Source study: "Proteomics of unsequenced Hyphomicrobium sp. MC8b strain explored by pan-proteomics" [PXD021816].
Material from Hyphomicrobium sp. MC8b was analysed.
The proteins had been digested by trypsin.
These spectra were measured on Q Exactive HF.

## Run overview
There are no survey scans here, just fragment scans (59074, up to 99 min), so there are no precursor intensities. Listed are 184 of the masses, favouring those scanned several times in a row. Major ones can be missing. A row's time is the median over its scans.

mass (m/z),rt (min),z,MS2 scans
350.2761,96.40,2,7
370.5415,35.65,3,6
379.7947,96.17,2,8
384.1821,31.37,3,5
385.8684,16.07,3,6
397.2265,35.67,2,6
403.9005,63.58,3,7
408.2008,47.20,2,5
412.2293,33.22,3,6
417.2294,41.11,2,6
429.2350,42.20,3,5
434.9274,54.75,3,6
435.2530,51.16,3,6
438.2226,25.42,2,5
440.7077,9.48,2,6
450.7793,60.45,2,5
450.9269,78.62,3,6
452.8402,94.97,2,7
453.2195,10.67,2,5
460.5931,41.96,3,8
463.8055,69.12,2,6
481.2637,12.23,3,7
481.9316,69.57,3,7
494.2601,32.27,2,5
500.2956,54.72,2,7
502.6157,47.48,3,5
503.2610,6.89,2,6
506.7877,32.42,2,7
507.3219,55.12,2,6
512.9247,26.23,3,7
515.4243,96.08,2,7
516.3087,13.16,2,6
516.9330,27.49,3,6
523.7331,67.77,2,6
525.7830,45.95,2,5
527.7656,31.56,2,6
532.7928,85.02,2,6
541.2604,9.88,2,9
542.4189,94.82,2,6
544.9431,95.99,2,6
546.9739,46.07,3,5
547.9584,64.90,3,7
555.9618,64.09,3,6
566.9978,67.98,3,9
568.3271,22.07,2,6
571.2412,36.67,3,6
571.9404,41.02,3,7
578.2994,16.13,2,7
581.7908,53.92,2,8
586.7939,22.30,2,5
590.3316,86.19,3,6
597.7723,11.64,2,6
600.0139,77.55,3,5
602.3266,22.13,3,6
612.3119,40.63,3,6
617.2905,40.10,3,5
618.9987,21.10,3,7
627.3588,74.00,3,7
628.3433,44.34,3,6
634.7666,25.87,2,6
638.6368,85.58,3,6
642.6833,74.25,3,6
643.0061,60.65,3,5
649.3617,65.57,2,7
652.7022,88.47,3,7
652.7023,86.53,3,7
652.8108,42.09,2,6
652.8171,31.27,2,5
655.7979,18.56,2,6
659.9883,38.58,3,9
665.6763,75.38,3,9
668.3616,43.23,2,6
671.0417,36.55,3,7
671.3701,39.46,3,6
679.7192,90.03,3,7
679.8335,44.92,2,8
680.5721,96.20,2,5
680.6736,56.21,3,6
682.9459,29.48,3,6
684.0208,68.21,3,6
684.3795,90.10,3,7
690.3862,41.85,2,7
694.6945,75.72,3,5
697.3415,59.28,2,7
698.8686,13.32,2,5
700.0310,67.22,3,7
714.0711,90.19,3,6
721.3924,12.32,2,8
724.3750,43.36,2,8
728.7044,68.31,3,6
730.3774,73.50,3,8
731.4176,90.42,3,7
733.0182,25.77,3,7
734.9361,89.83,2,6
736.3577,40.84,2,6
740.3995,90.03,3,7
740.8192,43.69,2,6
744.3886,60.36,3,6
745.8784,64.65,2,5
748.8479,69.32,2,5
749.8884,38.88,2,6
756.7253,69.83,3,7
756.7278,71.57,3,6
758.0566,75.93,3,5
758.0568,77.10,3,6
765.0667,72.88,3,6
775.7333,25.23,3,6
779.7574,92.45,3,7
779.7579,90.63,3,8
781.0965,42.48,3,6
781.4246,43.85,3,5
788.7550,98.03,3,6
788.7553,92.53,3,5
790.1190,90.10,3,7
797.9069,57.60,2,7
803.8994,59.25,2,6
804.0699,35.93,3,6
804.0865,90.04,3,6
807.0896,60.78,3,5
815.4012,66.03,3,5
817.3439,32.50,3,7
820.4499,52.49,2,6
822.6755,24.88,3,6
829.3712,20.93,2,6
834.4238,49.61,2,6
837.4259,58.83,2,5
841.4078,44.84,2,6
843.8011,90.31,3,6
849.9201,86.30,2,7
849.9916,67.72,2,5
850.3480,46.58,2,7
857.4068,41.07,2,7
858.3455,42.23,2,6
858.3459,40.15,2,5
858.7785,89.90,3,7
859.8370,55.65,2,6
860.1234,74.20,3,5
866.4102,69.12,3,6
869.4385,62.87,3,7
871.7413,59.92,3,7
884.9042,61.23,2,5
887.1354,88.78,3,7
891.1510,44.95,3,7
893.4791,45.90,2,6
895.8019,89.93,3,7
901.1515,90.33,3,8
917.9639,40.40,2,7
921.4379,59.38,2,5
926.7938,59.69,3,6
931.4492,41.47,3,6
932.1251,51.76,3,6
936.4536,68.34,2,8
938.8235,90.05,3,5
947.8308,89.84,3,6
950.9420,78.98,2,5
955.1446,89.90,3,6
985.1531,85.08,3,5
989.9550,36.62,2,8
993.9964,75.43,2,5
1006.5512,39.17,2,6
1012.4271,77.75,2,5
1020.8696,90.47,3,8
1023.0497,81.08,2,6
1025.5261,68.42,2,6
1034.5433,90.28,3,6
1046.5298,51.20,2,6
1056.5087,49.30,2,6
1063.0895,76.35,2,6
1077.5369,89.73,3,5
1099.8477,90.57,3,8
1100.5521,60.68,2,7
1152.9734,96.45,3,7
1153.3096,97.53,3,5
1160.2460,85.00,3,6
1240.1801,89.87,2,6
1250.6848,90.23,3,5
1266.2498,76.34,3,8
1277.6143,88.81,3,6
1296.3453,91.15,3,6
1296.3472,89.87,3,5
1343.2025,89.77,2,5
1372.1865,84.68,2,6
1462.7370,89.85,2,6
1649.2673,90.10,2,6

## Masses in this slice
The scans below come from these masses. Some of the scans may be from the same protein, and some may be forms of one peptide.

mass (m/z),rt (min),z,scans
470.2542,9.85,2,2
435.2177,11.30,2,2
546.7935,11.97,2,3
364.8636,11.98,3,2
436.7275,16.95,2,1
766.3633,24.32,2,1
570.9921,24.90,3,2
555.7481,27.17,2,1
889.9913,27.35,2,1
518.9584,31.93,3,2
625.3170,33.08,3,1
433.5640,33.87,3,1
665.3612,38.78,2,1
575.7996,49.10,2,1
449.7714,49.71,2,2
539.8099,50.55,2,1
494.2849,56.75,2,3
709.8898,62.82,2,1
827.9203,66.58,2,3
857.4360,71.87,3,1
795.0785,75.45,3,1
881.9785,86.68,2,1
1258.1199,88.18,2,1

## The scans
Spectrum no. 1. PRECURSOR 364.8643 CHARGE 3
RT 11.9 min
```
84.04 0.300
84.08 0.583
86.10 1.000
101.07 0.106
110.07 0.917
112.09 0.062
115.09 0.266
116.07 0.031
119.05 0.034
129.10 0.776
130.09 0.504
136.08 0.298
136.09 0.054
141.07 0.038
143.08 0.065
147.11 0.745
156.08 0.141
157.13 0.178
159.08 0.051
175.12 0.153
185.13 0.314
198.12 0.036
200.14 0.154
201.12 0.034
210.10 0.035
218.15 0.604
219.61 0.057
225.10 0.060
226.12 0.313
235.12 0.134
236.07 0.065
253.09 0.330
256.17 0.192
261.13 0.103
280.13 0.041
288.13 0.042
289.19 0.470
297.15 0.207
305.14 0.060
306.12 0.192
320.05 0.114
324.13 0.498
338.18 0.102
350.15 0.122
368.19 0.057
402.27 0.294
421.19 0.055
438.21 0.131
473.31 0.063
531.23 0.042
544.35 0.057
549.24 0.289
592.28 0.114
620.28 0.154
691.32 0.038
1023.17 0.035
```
Peptide matches:
1. ADHPQAALAAK (confidence 99%)
Peaks accounted for:
mz,ion
84.04,imm. Q-NH3
84.08,imm. K-NH3
86.10,imm. L/I
101.07,imm. Q
110.07,imm. H
115.09,internal AA-CO
129.10,y1-H2O
130.09,y1-NH3
143.08,internal AA
147.11,y1
157.13,internal AL-CO
159.08,a2
185.13,internal AL
198.12,internal PQ-CO
200.14,y2-H2O
201.12,y2-NH3
218.15,y2
225.10,internal DH-CO
226.12,internal PQ
235.12,internal HP
253.09,internal DH
256.17,internal AAL
289.19,y3
297.15,internal PQA
306.12,b3-H2O
324.13,b3
350.15,internal DHP
368.19,internal PQAA
402.27,y4
421.19,b4
473.31,y5
531.23,b5-H2O
544.35,y6
549.24,b5
592.28,a6
620.28,b6
691.32,b7

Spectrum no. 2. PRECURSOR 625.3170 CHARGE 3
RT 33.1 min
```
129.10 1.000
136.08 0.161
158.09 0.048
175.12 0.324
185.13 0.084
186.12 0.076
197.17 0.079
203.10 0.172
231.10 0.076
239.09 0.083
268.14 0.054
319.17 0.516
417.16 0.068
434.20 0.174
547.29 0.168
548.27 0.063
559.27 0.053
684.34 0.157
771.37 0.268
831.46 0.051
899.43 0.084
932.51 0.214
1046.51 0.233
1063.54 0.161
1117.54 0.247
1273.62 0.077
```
Peptide matches:
1. KITEEGVAFQSHIDGSR (confidence 50%)
2. KITEEGVAFQSHLDGSR (confidence 50%)
Peaks accounted for, taking the likeliest candidate:
mz,ion
158.09,y1-NH3
175.12,y1
203.10,internal TE-CO
231.10,internal TE
319.17,y3
417.16,internal TEEG
434.20,y4
547.29,y5
559.27,y10++
684.34,y6
771.37,y7
899.43,y8
1046.51,y9
1117.54,y10
1273.62,y12

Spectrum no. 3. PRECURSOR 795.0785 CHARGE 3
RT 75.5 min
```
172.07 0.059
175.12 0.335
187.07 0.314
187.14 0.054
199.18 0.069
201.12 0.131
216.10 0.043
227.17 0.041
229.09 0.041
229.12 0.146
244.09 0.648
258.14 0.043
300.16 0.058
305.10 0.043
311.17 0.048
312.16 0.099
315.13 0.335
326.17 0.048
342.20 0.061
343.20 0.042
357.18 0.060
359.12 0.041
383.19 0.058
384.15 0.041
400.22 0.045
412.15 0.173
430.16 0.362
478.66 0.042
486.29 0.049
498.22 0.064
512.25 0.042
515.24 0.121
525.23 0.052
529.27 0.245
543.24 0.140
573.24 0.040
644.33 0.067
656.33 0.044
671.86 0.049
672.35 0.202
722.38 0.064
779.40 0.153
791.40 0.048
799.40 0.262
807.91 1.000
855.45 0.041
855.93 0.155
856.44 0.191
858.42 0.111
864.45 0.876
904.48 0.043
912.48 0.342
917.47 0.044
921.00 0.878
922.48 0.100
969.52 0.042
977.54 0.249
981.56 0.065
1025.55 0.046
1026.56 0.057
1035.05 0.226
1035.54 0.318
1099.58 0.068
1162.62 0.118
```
Peptide matches:
1. DAGADILLGNTYHLMLRPGAER (confidence 50%)
2. DAGADIILGNTYHLMLRPGAER (confidence 50%)
Peaks accounted for, taking the likeliest candidate:
mz,ion
172.07,internal GN
175.12,y1
187.07,b2
199.18,internal IL-CO
201.12,internal DI-CO
216.10,a3
227.17,internal IL
229.12,internal DI
244.09,b3
300.16,internal ADI
315.13,b4
342.20,internal DIL
357.18,internal GADI
412.15,b5-H2O
430.16,b5
512.25,y5-NH3
515.24,a6
525.23,b6-H2O
529.27,y5
543.24,b6
656.33,b7
671.86,y11++
722.38,y12++
779.40,y13++
799.40,y14-NH3++
807.91,y14++
855.45,y15-H2O++
855.93,y15-NH3++
856.44,y15-NH3++ 13C
864.45,y15++
912.48,y8-NH3
921.00,y16++
977.54,y17++
1025.55,y9-NH3
1026.56,y9-NH3 13C
1035.05,y18++
1035.54,y18++ 13C
1162.62,y10-NH3

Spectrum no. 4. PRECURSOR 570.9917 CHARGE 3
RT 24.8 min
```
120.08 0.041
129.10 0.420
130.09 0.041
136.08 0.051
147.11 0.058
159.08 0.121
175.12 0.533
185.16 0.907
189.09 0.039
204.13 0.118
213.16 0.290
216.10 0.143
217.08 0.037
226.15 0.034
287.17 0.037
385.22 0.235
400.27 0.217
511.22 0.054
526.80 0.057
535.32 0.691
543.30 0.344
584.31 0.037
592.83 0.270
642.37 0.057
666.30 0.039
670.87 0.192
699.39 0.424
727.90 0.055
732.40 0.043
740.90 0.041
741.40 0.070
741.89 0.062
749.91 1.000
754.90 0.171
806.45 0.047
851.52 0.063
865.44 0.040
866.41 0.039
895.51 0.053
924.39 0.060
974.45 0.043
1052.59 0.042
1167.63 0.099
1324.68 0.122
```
Peptide matches:
1. VLTGGVDSNALQRPKR (confidence 99%)
Peaks accounted for:
mz,ion
159.08,internal TG
175.12,y1
185.16,a2
213.16,b2
216.10,internal TGG
226.15,internal PK
400.27,y3
526.80,y9-NH3++
535.32,y9++
584.31,y10-NH3++
592.83,y10++
642.37,y11++
670.87,y12++
699.39,y13++
740.90,y14-H2O++
741.40,y14-NH3++
749.91,y14++
806.45,y15++
851.52,y7-NH3
1052.59,y9-NH3
1167.63,y10-NH3

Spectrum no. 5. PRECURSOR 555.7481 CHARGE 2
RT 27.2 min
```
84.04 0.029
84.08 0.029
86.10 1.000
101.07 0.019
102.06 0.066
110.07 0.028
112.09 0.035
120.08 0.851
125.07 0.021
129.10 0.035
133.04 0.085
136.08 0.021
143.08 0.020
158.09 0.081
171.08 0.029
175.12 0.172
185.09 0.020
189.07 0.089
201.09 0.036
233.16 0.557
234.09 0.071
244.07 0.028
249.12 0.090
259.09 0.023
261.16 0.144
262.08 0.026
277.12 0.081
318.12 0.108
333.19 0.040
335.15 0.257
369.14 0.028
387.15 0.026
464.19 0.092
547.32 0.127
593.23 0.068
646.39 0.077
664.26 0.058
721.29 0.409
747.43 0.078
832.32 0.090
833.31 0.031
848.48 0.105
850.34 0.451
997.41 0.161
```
Peptide matches:
1. IFEGAEEC[+57.0215]R (confidence 99%)
Peaks accounted for:
mz,ion
84.04,imm. E-H2O
86.10,imm. L/I
102.06,imm. E
112.09,imm. R-NH3
120.08,imm. F
133.04,imm. C(cam)
158.09,y1-NH3
175.12,y1
201.09,internal AE
233.16,a2
249.12,internal FE-CO
259.09,internal EE
261.16,b2
277.12,internal FE
318.12,y2-NH3
335.15,y2
387.15,internal EGAE
464.19,y3
593.23,y4
664.26,y5
721.29,y6
832.32,y7-H2O
833.31,y7-NH3
850.34,y7
997.41,y8

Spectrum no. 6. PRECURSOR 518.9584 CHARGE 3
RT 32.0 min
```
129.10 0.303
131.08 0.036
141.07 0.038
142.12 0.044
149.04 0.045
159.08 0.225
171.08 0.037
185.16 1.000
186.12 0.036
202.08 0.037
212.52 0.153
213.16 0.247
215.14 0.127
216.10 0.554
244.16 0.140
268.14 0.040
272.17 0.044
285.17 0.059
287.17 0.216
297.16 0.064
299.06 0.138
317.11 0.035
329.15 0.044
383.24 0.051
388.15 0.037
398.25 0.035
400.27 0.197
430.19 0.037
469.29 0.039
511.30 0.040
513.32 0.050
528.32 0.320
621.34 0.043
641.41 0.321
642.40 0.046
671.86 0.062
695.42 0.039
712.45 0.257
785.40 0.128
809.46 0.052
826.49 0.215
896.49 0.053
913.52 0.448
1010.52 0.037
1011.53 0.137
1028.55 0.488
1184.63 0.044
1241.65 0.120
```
Relative to scan 4, this peptide measures about 156.10 Da lighter. Shared peaks include scan 4's b2. Shifted by that mass, divided by the ion's charge: that scan's y3 to 244.16 (y2 here), y13++ to 621.34 (y12++ here), y14++ to 671.86 (y13++ here).
Peptide matches:
1. VLTGGVDSNALQRPK (confidence 99%)
Peaks accounted for:
mz,ion
129.10,y1-H2O
131.08,internal TG-CO
141.07,internal TG-H2O
159.08,internal TG
185.16,a2
202.08,internal SN
213.16,b2
215.14,internal LT
216.10,internal TGG
244.16,y2
285.17,internal QR
317.11,internal DSN
329.15,internal GGVD
383.24,y3-NH3
388.15,internal DSNA
400.27,y3
469.29,internal ALQR
511.30,y4-NH3
528.32,y4
621.34,y12++
641.41,y5
671.86,y13++
695.42,y6-NH3
712.45,y6
809.46,y7-NH3
826.49,y7
896.49,y8-NH3
913.52,y8
1010.52,b11-NH3
1011.53,y9-NH3
1028.55,y9
1184.63,y11
1241.65,y12

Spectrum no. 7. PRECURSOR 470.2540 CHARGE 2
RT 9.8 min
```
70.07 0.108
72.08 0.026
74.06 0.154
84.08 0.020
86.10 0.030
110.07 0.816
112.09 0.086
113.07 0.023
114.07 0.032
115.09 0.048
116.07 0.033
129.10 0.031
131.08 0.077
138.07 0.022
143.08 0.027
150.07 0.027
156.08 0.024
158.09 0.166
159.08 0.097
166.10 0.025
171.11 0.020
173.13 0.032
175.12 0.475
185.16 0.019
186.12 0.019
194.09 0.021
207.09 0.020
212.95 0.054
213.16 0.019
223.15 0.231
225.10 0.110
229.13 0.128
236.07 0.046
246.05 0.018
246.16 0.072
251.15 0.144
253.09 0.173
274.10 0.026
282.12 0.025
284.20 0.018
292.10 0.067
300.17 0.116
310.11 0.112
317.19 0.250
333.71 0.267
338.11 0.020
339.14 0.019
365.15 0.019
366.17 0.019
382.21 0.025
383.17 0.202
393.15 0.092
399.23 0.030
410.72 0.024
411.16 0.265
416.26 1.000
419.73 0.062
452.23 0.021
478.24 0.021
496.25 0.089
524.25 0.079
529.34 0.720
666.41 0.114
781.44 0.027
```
Peptide matches:
1. TGDHIVAAR (confidence 99%)
Peaks accounted for:
mz,ion
72.08,imm. V
74.06,a1
86.10,imm. L/I
110.07,imm. H
112.09,imm. R-NH3
115.09,internal AA-CO
131.08,a2
143.08,internal AA
158.09,y1-NH3
159.08,b2
171.11,internal VA
175.12,y1
185.16,internal IV-CO
213.16,internal IV
223.15,internal HI-CO
225.10,internal DH-CO
229.13,y2-NH3
246.16,y2
251.15,internal HI
253.09,internal DH
274.10,b3
284.20,internal IVA
300.17,y3-NH3
310.11,internal GDH
317.19,y3
333.71,y6++
366.17,internal DHI
382.21,y7-H2O++
383.17,a4
393.15,b4-H2O
399.23,y4-NH3
410.72,y8-H2O++
411.16,b4
416.26,y4
419.73,y8++
496.25,a5
524.25,b5
529.34,y5
666.41,y6
781.44,y7

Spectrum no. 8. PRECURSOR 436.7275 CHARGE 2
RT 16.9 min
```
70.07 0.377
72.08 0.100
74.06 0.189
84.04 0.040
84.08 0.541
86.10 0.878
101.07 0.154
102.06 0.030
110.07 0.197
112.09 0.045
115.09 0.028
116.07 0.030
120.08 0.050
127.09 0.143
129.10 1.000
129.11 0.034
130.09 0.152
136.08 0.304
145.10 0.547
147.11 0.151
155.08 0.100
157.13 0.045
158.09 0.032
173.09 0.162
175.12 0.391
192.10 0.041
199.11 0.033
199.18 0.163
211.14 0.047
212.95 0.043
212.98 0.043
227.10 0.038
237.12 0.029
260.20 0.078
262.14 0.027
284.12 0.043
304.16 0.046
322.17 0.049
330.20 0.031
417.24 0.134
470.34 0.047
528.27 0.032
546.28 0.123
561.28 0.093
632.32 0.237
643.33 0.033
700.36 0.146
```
Peptide matches:
1. TAGPEIER (confidence 99%)
Peaks accounted for:
mz,ion
70.07,imm. P
74.06,a1
84.04,imm. E-H2O
86.10,imm. L/I
102.06,imm. E
112.09,imm. R-NH3
129.11,imm. R
145.10,a2
155.08,b2-H2O
158.09,y1-NH3
173.09,b2
175.12,y1
199.11,internal PE-CO
227.10,internal PE
284.12,internal GPE
304.16,y2
322.17,y5++
417.24,y3
528.27,y4-H2O
546.28,y4
700.36,y6

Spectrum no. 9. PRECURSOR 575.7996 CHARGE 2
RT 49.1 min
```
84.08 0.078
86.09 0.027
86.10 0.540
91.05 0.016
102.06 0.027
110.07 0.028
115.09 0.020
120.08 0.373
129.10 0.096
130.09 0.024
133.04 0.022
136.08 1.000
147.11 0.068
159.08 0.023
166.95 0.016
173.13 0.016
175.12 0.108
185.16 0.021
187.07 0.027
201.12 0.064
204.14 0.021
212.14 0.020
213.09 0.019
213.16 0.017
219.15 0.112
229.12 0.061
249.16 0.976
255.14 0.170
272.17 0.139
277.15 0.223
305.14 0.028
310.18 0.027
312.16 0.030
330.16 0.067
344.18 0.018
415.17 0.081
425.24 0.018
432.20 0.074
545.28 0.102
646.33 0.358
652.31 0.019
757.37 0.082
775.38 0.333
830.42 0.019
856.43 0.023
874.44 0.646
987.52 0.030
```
Peptide matches:
1. YIVETLC[+57.0215]PR (confidence 99%)
Peaks accounted for:
mz,ion
86.10,imm. L/I
102.06,imm. E
133.04,imm. C(cam)
136.08,imm. Y
175.12,y1
185.16,internal IV-CO
201.12,internal VE-CO
213.16,internal IV
229.12,internal VE
249.16,a2
255.14,y2-NH3
272.17,y2
277.15,b2
312.16,internal VET-H2O
330.16,internal VET
344.18,internal ETL
415.17,y3-NH3
432.20,y3
545.28,y4
646.33,y5
757.37,y6-H2O
775.38,y6
856.43,y7-H2O
874.44,y7
987.52,y8

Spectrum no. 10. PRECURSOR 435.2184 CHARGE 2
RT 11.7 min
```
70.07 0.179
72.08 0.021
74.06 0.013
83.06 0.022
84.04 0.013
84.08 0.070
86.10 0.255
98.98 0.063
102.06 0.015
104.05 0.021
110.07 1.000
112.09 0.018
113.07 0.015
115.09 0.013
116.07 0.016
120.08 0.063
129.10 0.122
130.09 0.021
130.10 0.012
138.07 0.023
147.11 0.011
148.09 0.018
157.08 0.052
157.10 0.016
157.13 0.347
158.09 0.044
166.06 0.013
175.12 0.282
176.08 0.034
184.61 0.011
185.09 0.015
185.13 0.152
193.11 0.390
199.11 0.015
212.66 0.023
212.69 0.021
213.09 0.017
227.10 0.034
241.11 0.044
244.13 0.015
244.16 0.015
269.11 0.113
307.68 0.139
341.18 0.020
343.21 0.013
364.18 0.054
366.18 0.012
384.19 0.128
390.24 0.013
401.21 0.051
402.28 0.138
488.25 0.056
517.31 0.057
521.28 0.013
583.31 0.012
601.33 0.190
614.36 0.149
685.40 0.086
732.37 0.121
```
Peptide matches:
1. HMLSPER (confidence 99%)
Peaks accounted for:
mz,ion
70.07,imm. P
84.04,imm. E-H2O
86.10,imm. L/I
102.06,imm. E
104.05,imm. M
110.07,imm. H
112.09,imm. R-NH3
157.10,internal SP-CO
158.09,y1-NH3
175.12,y1
185.09,internal SP
199.11,internal PE-CO
227.10,internal PE
241.11,a2
269.11,b2
364.18,b3-H2O
384.19,y3-NH3
401.21,y3
488.25,y4
601.33,y5
732.37,y6

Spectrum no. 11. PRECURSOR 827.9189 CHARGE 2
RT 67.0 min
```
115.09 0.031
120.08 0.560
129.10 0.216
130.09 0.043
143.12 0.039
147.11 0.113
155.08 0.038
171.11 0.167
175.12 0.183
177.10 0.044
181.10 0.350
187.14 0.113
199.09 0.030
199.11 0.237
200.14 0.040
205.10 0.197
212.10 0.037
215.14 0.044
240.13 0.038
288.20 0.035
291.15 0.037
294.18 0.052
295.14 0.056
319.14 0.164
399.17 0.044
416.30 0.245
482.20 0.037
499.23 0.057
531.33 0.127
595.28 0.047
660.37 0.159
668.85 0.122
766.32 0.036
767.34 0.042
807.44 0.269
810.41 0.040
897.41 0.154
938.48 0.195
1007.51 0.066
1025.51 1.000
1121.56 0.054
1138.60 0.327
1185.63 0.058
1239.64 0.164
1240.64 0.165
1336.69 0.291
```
Peptide matches:
1. FGNPTISMFEDRLK (confidence 99%)
Peaks accounted for:
mz,ion
120.08,imm. F
129.10,y1-H2O
130.09,y1-NH3
147.11,y1
171.11,internal PT-CO
177.10,a2
181.10,internal PT-H2O
187.14,internal TI-CO
199.11,internal PT
205.10,b2
212.10,internal NP
215.14,internal TI
291.15,a3
319.14,b3
399.17,b4-NH3
416.30,y3
499.23,b5-H2O
531.33,y4
660.37,y5
668.85,y11++
807.44,y6
938.48,y7
1007.51,y8-H2O
1025.51,y8
1121.56,y9-NH3
1138.60,y9
1239.64,y10
1240.64,y10 13C
1336.69,y11

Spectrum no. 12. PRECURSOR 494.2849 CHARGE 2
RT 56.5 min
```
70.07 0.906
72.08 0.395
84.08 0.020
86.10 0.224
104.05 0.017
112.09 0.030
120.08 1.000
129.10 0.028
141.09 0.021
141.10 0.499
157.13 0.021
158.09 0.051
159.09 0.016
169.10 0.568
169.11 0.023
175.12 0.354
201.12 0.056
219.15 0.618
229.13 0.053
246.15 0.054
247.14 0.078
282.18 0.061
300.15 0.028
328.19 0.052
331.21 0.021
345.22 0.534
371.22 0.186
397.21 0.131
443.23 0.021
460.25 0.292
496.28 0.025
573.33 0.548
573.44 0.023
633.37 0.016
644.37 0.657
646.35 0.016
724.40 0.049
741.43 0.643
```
Peptide matches:
1. VFPAIDVAR (confidence 99%)
Peaks accounted for:
mz,ion
70.07,imm. P
72.08,imm. V
86.10,imm. L/I
112.09,imm. R-NH3
120.08,imm. F
141.10,internal PA-CO
158.09,y1-NH3
169.10,internal PA
175.12,y1
219.15,a2
246.15,y2
247.14,b2
282.18,internal PAI
300.15,internal AID
345.22,y3
371.22,y7++
397.21,internal PAID
443.23,y4-NH3
460.25,y4
496.28,internal PAIDV
573.33,y5
644.37,y6
724.40,b7-H2O
741.43,y7

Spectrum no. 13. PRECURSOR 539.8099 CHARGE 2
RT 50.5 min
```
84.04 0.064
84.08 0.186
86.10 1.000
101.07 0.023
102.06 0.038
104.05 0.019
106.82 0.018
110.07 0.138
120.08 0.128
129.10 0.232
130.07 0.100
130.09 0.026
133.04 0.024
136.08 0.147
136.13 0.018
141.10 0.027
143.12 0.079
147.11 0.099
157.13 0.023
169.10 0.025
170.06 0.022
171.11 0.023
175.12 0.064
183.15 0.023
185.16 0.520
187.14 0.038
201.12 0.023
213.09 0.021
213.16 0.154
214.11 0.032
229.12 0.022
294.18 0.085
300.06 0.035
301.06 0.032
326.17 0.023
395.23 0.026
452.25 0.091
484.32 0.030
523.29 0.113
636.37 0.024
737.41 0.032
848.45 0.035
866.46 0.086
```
Peptide matches:
1. IVETIAGTFK (confidence 99%)
Peaks accounted for:
mz,ion
84.04,imm. E-H2O
84.08,imm. K-NH3
86.10,imm. L/I
102.06,imm. E
120.08,imm. F
129.10,y1-H2O
130.09,y1-NH3
147.11,y1
185.16,a2
201.12,internal VE-CO
213.16,b2
229.12,internal VE
294.18,y2
395.23,y3
452.25,y4
523.29,y5
636.37,y6
737.41,y7
848.45,y8-H2O
866.46,y8

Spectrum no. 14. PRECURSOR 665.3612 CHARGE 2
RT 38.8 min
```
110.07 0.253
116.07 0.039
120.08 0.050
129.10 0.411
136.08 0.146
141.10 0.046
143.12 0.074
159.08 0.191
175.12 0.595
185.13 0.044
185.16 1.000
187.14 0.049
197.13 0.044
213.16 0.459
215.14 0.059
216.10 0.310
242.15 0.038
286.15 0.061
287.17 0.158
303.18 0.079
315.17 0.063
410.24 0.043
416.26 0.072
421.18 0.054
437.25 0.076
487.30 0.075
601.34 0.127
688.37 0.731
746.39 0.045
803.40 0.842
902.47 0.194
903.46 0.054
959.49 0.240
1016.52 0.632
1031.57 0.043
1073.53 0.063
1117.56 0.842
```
Against scan 6, the neutral mass is about 225.15 Da lighter. The peaks in common include that scan's b2. Moved by the same mass: scan 6's y3 to 175.12 (y1 here), y4 to 303.18 (y2 here), y5 to 416.26 (y3 here), y6 to 487.30 (y4 here), y7 to 601.34 (y5 here).
Peptide matches:
1. VLTGGVDSNALQR (confidence 99%)
Peaks accounted for:
mz,ion
159.08,internal TG
175.12,y1
185.13,internal AL
185.16,a2
187.14,internal LT-CO
197.13,internal LT-H2O
213.16,b2
215.14,internal LT
216.10,internal TGG
242.15,internal LQ
286.15,y2-NH3
303.18,y2
410.24,b5-H2O
416.26,y3
487.30,y4
601.34,y5
688.37,y6
803.40,y7
902.47,y8
959.49,y9
1016.52,y10
1117.56,y11

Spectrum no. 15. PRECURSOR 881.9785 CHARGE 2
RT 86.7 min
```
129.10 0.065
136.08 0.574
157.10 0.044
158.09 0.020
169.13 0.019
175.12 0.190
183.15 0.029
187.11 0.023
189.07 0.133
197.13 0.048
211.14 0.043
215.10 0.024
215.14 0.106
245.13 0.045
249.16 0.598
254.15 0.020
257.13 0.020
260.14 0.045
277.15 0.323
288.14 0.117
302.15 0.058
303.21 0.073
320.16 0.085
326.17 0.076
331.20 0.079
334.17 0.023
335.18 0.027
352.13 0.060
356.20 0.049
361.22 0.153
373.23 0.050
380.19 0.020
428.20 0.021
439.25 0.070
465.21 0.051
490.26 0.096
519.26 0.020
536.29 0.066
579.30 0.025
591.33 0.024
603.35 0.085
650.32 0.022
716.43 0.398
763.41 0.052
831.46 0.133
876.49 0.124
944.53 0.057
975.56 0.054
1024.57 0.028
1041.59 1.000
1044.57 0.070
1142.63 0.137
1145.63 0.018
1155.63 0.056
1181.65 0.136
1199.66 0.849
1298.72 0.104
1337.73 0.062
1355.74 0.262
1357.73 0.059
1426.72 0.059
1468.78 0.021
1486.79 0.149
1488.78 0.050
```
Peptide matches:
1. YLMGVGTPLDLIESVR (confidence 99%)
Peaks accounted for:
mz,ion
129.10,internal GV-CO
136.08,imm. Y
157.10,internal GV
158.09,y1-NH3
175.12,y1
183.15,internal PL-CO
187.11,internal SV
189.07,internal MG
211.14,internal PL
245.13,internal LM
249.16,a2
277.15,b2
288.14,internal MGV
302.15,internal LMG
326.17,internal PLD
361.22,y3
380.19,a3
439.25,internal PLDL
465.21,b4
490.26,y4
591.33,y11-H2O++
603.35,y5
716.43,y6
831.46,y7
944.53,y8
1024.57,y9-NH3
1041.59,y9
1142.63,y10
1181.65,y11-H2O
1199.66,y11
1298.72,y12
1337.73,y13-H2O
1355.74,y13
1468.78,y14-H2O
1486.79,y14

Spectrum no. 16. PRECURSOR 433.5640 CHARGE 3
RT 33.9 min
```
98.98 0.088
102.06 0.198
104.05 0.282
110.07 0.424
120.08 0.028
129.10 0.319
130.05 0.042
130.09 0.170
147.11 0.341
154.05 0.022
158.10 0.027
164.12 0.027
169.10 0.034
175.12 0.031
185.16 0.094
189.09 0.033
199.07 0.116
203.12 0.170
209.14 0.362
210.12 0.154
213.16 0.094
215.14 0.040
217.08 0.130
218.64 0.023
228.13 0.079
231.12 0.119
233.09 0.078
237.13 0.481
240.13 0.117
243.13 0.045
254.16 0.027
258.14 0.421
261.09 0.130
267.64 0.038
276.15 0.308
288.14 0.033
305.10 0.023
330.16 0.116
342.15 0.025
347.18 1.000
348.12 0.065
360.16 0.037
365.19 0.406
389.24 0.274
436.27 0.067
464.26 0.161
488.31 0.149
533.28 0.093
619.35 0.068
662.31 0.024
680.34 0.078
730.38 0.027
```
Peptide matches:
1. HVQVSEMVIEK (confidence 99%)
Peaks accounted for:
mz,ion
102.06,imm. E
104.05,imm. M
110.07,imm. H
129.10,y1-H2O
130.09,y1-NH3
147.11,y1
185.16,internal VI-CO
189.09,internal SE-CO
199.07,internal SE-H2O
203.12,internal MV-CO
209.14,a2
213.16,internal VI
215.14,internal IE-CO
217.08,internal SE
228.13,internal VQ
231.12,internal MV
233.09,internal EM-CO
237.13,b2
243.13,internal IE
258.14,y2-H2O
261.09,internal EM
267.64,b5-NH3++
276.15,y2
342.15,internal EMV-H2O
347.18,b3-H2O
348.12,internal SEM
360.16,internal EMV
365.19,b3
389.24,y3
436.27,a4
464.26,b4
488.31,y4
533.28,b5-H2O
619.35,y5
680.34,b6
730.38,y6-H2O

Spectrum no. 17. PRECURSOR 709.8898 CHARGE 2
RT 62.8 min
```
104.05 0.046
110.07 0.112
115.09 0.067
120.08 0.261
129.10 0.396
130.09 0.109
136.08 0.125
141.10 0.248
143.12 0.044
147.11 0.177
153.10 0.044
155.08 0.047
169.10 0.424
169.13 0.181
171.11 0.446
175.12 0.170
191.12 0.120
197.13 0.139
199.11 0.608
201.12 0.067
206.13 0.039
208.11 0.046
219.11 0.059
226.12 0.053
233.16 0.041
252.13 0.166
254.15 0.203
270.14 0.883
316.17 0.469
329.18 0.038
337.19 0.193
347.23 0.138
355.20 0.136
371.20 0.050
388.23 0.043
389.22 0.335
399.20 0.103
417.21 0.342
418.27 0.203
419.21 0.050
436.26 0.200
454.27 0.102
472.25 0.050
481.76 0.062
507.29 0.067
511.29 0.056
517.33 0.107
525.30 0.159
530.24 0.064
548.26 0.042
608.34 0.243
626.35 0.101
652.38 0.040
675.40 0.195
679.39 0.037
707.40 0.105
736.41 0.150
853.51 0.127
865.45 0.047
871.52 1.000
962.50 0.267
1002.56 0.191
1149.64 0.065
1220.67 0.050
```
Peptide matches:
1. TPAFMPVGTVATVK (confidence 99%)
Peaks accounted for:
mz,ion
104.05,imm. M
120.08,imm. F
129.10,y1-H2O
130.09,y1-NH3
141.10,internal PA-CO
147.11,y1
169.10,internal PA
169.13,internal PV-CO
171.11,a2
191.12,internal AF-CO
197.13,internal PV
199.11,b2
201.12,internal TV
219.11,internal AF
252.13,b3-H2O
254.15,internal PVG
270.14,b3
316.17,internal PAF
347.23,y3
355.20,internal PVGT
389.22,a4
399.20,b4-H2O
417.21,b4
418.27,y4
436.26,y9++
454.27,internal PVGTV
517.33,y5
525.30,internal PVGTVA
530.24,b5-H2O
548.26,b5
675.40,y7
853.51,y9-H2O
871.52,y9
1002.56,y10
1149.64,y11
1220.67,y12

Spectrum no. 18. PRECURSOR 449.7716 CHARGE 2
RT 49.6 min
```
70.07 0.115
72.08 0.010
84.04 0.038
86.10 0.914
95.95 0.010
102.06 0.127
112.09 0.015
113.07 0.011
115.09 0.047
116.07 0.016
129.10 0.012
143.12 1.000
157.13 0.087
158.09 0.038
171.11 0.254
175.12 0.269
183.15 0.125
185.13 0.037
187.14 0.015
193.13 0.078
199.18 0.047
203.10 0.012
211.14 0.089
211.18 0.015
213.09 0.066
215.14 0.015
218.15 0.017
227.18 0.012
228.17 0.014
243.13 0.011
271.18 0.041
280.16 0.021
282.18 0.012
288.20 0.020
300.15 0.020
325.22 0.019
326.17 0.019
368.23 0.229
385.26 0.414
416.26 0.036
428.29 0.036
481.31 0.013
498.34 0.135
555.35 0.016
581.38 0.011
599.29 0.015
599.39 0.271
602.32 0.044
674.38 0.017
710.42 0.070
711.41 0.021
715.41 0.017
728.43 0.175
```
Peptide matches:
1. GLETLPIR (confidence 99%)
Peaks accounted for:
mz,ion
70.07,imm. P
84.04,imm. E-H2O
86.10,imm. L/I
102.06,imm. E
112.09,imm. R-NH3
143.12,a2
158.09,y1-NH3
171.11,b2
175.12,y1
183.15,internal LP-CO
187.14,internal TL-CO
211.14,internal LP
215.14,internal TL
243.13,internal LE
271.18,y2-NH3
288.20,y2
300.15,b3
368.23,y3-NH3
385.26,y3
481.31,y4-NH3
498.34,y4
581.38,y5-H2O
599.39,y5
710.42,y6-H2O
728.43,y6

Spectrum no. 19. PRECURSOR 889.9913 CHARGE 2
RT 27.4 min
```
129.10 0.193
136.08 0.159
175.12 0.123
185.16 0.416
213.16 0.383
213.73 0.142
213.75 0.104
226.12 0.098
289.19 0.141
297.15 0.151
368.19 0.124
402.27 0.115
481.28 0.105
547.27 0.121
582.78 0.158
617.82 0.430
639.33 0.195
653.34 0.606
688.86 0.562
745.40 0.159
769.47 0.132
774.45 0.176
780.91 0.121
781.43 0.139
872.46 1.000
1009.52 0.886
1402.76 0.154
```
Peptide matches:
1. VIYPGRADHPQAALAAK with an M+1 precursor (confidence 99%)
Peaks accounted for:
mz,ion
129.10,y1-H2O
136.08,imm. Y
185.16,a2
213.16,b2
226.12,internal PQ
289.19,y3
297.15,internal PQA
368.19,internal PQAA
402.27,y4
481.28,internal PQAAL
617.82,b11++
653.34,b12++
688.86,b13++
745.40,b14++
769.47,y8
780.91,b15++
872.46,b8
1009.52,b9
1402.76,y14

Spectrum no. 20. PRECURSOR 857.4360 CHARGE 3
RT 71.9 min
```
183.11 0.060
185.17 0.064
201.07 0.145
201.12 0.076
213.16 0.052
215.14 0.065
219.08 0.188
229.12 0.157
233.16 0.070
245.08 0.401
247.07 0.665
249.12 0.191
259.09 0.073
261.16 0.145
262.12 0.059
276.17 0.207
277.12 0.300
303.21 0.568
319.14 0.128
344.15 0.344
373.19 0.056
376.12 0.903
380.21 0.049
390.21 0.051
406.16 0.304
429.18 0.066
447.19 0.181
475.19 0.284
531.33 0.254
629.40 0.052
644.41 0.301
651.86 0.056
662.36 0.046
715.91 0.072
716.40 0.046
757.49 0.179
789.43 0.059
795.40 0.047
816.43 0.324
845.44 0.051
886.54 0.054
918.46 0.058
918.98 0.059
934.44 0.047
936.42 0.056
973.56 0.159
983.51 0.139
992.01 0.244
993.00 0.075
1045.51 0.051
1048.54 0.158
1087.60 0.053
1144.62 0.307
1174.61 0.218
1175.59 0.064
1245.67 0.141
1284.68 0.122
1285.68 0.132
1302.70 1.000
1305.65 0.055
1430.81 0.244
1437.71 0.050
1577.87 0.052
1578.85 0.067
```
Peptide matches:
1. MDEVIFEEFKGTGNSEIILDRK (confidence 99%)
Peaks accounted for:
mz,ion
185.17,internal VI-CO
201.12,internal EV-CO
213.16,internal VI
219.08,a2
229.12,internal EV
233.16,internal IF-CO
245.08,internal DE
247.07,b2
249.12,internal FE-CO
259.09,internal EE
261.16,internal IF
276.17,internal FK
277.12,internal FE
303.21,y2
344.15,internal DEV
376.12,b3
406.16,internal FEE
447.19,a4
475.19,b4
531.33,y4
644.41,y5
651.86,y12++
715.91,y13++
757.49,y6
789.43,y14++
845.44,y15-NH3++
886.54,y7
918.46,y16++
973.56,y8
983.51,y17-NH3++
992.01,y17++
1048.54,y18++
1087.60,y9
1144.62,y10
1245.67,y11
1284.68,y12-H2O
1285.68,y12-NH3
1302.70,y12
1430.81,y13
1577.87,y14

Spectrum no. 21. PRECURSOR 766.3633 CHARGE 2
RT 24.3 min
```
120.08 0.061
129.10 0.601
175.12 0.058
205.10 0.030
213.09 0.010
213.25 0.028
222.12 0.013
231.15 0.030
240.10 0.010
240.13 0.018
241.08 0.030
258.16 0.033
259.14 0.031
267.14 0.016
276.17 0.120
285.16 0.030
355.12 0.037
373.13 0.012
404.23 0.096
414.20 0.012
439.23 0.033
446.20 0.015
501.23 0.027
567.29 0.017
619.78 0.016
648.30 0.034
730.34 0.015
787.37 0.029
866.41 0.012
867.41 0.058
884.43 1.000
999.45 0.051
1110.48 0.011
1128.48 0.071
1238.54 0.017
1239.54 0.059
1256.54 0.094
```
Peptide matches: no reliable match

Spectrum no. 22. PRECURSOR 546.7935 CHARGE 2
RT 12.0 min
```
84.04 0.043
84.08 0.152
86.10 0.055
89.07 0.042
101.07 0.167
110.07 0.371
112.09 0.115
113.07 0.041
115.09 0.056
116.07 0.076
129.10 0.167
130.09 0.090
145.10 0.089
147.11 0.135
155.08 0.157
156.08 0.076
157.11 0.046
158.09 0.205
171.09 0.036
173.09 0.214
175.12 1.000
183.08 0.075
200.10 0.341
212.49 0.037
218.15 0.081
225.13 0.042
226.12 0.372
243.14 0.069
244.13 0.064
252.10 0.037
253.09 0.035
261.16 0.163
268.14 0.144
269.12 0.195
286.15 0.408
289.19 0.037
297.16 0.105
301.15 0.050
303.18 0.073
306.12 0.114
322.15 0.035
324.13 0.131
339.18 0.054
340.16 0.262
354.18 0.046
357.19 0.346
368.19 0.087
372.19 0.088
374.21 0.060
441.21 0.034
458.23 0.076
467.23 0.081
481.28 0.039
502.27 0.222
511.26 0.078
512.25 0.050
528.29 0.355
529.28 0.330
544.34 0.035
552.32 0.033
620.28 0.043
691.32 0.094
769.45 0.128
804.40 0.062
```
Same neutral mass as scan 1, in a different charge state and at about the same time. Shared peaks include scan 1's b3, b6, b7, y1, y2, y3 and y6.
Peptide matches:
1. ADHPQAALAAK (confidence 99%)
Peaks accounted for:
mz,ion
84.04,imm. Q-NH3
84.08,imm. K-NH3
86.10,imm. L/I
101.07,imm. Q
110.07,imm. H
129.10,y1-H2O
130.09,y1-NH3
147.11,y1
218.15,y2
289.19,y3
306.12,b3-H2O
324.13,b3
502.27,y10-H2O++
544.34,y6
620.28,b6
691.32,b7
769.45,y8
804.40,b8

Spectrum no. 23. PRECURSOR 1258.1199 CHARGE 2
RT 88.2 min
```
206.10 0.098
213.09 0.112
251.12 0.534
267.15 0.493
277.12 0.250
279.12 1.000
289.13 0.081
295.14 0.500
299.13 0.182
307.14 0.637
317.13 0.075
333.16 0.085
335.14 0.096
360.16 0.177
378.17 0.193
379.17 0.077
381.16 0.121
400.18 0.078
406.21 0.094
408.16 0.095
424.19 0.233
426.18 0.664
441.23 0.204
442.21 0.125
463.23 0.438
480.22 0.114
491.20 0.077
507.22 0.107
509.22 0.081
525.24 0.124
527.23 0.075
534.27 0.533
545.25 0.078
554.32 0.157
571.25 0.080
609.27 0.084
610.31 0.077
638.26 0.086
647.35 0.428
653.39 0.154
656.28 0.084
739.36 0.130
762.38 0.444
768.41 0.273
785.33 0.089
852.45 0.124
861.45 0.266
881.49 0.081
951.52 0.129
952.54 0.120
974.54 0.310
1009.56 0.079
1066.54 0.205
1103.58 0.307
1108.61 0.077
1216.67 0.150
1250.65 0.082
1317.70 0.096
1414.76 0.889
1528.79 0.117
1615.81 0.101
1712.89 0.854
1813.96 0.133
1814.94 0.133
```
Peptide matches: no reliable match

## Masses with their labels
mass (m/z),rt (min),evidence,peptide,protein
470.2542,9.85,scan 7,TGDHIVAAR,a variant or close relative of metZ
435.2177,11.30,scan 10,HMLSPER,tgt
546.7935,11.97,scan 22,ADHPQAALAAK,metZ
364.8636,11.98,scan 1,ADHPQAALAAK,metZ
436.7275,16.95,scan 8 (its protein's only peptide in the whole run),TAGPEIER,recR (rests on one peptide)
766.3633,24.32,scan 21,unlabelled,-
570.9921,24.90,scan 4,VLTGGVDSNALQRPKR,rho
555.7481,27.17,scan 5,IFEGAEEC[+57.0215]R,metZ
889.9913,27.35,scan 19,VIYPGRADHPQAALAAK with an M+1 precursor,metZ
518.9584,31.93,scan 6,VLTGGVDSNALQRPK,rho
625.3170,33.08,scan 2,KITEEGVAFQSHIDGSR (I or L uncertain),tgt
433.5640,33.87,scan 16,HVQVSEMVIEK,rho
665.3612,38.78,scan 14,VLTGGVDSNALQR,rho
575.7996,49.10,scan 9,YIVETLC[+57.0215]PR,metZ
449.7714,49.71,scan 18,GLETLPIR,metZ
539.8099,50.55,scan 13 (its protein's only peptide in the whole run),IVETIAGTFK,Helicase (A0A1I7NT38) (rests on one peptide)
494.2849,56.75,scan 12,VFPAIDVAR,rho
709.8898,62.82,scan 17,TPAFMPVGTVATVK,tgt
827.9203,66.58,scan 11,FGNPTISMFEDRLK,metZ
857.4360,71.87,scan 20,MDEVIFEEFKGTGNSEIILDRK,rho
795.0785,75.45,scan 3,DAGADILLGNTYHLMLRPGAER (I or L uncertain),tgt
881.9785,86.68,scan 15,YLMGVGTPLDLIESVR,tgt
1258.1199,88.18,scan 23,unlabelled,-

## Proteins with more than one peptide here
- Scans 1, 5, 7, 9, 11, 18, 19 and 22: 7 peptides of O-succinylhomoserine sulfhydrylase (metZ, A0A1I7MTH9, Hyphomicrobium facile) or of its close relatives.
- Scans 2, 3, 10, 15 and 17: 5 peptides of Queuine tRNA-ribosyltransferase (tgt, A0A1I7N300, Hyphomicrobium facile). These scans cover residues 42-55, 64-85, 119-142 and 264-279 of its 396 residues.
- Scans 4, 6, 12, 14, 16 and 20: 6 peptides of Transcription termination factor Rho (rho, N0BBI6, Hyphomicrobium denitrificans). These scans cover residues 239-249, 284-299, 327-348 and 354-362 of its 418 residues.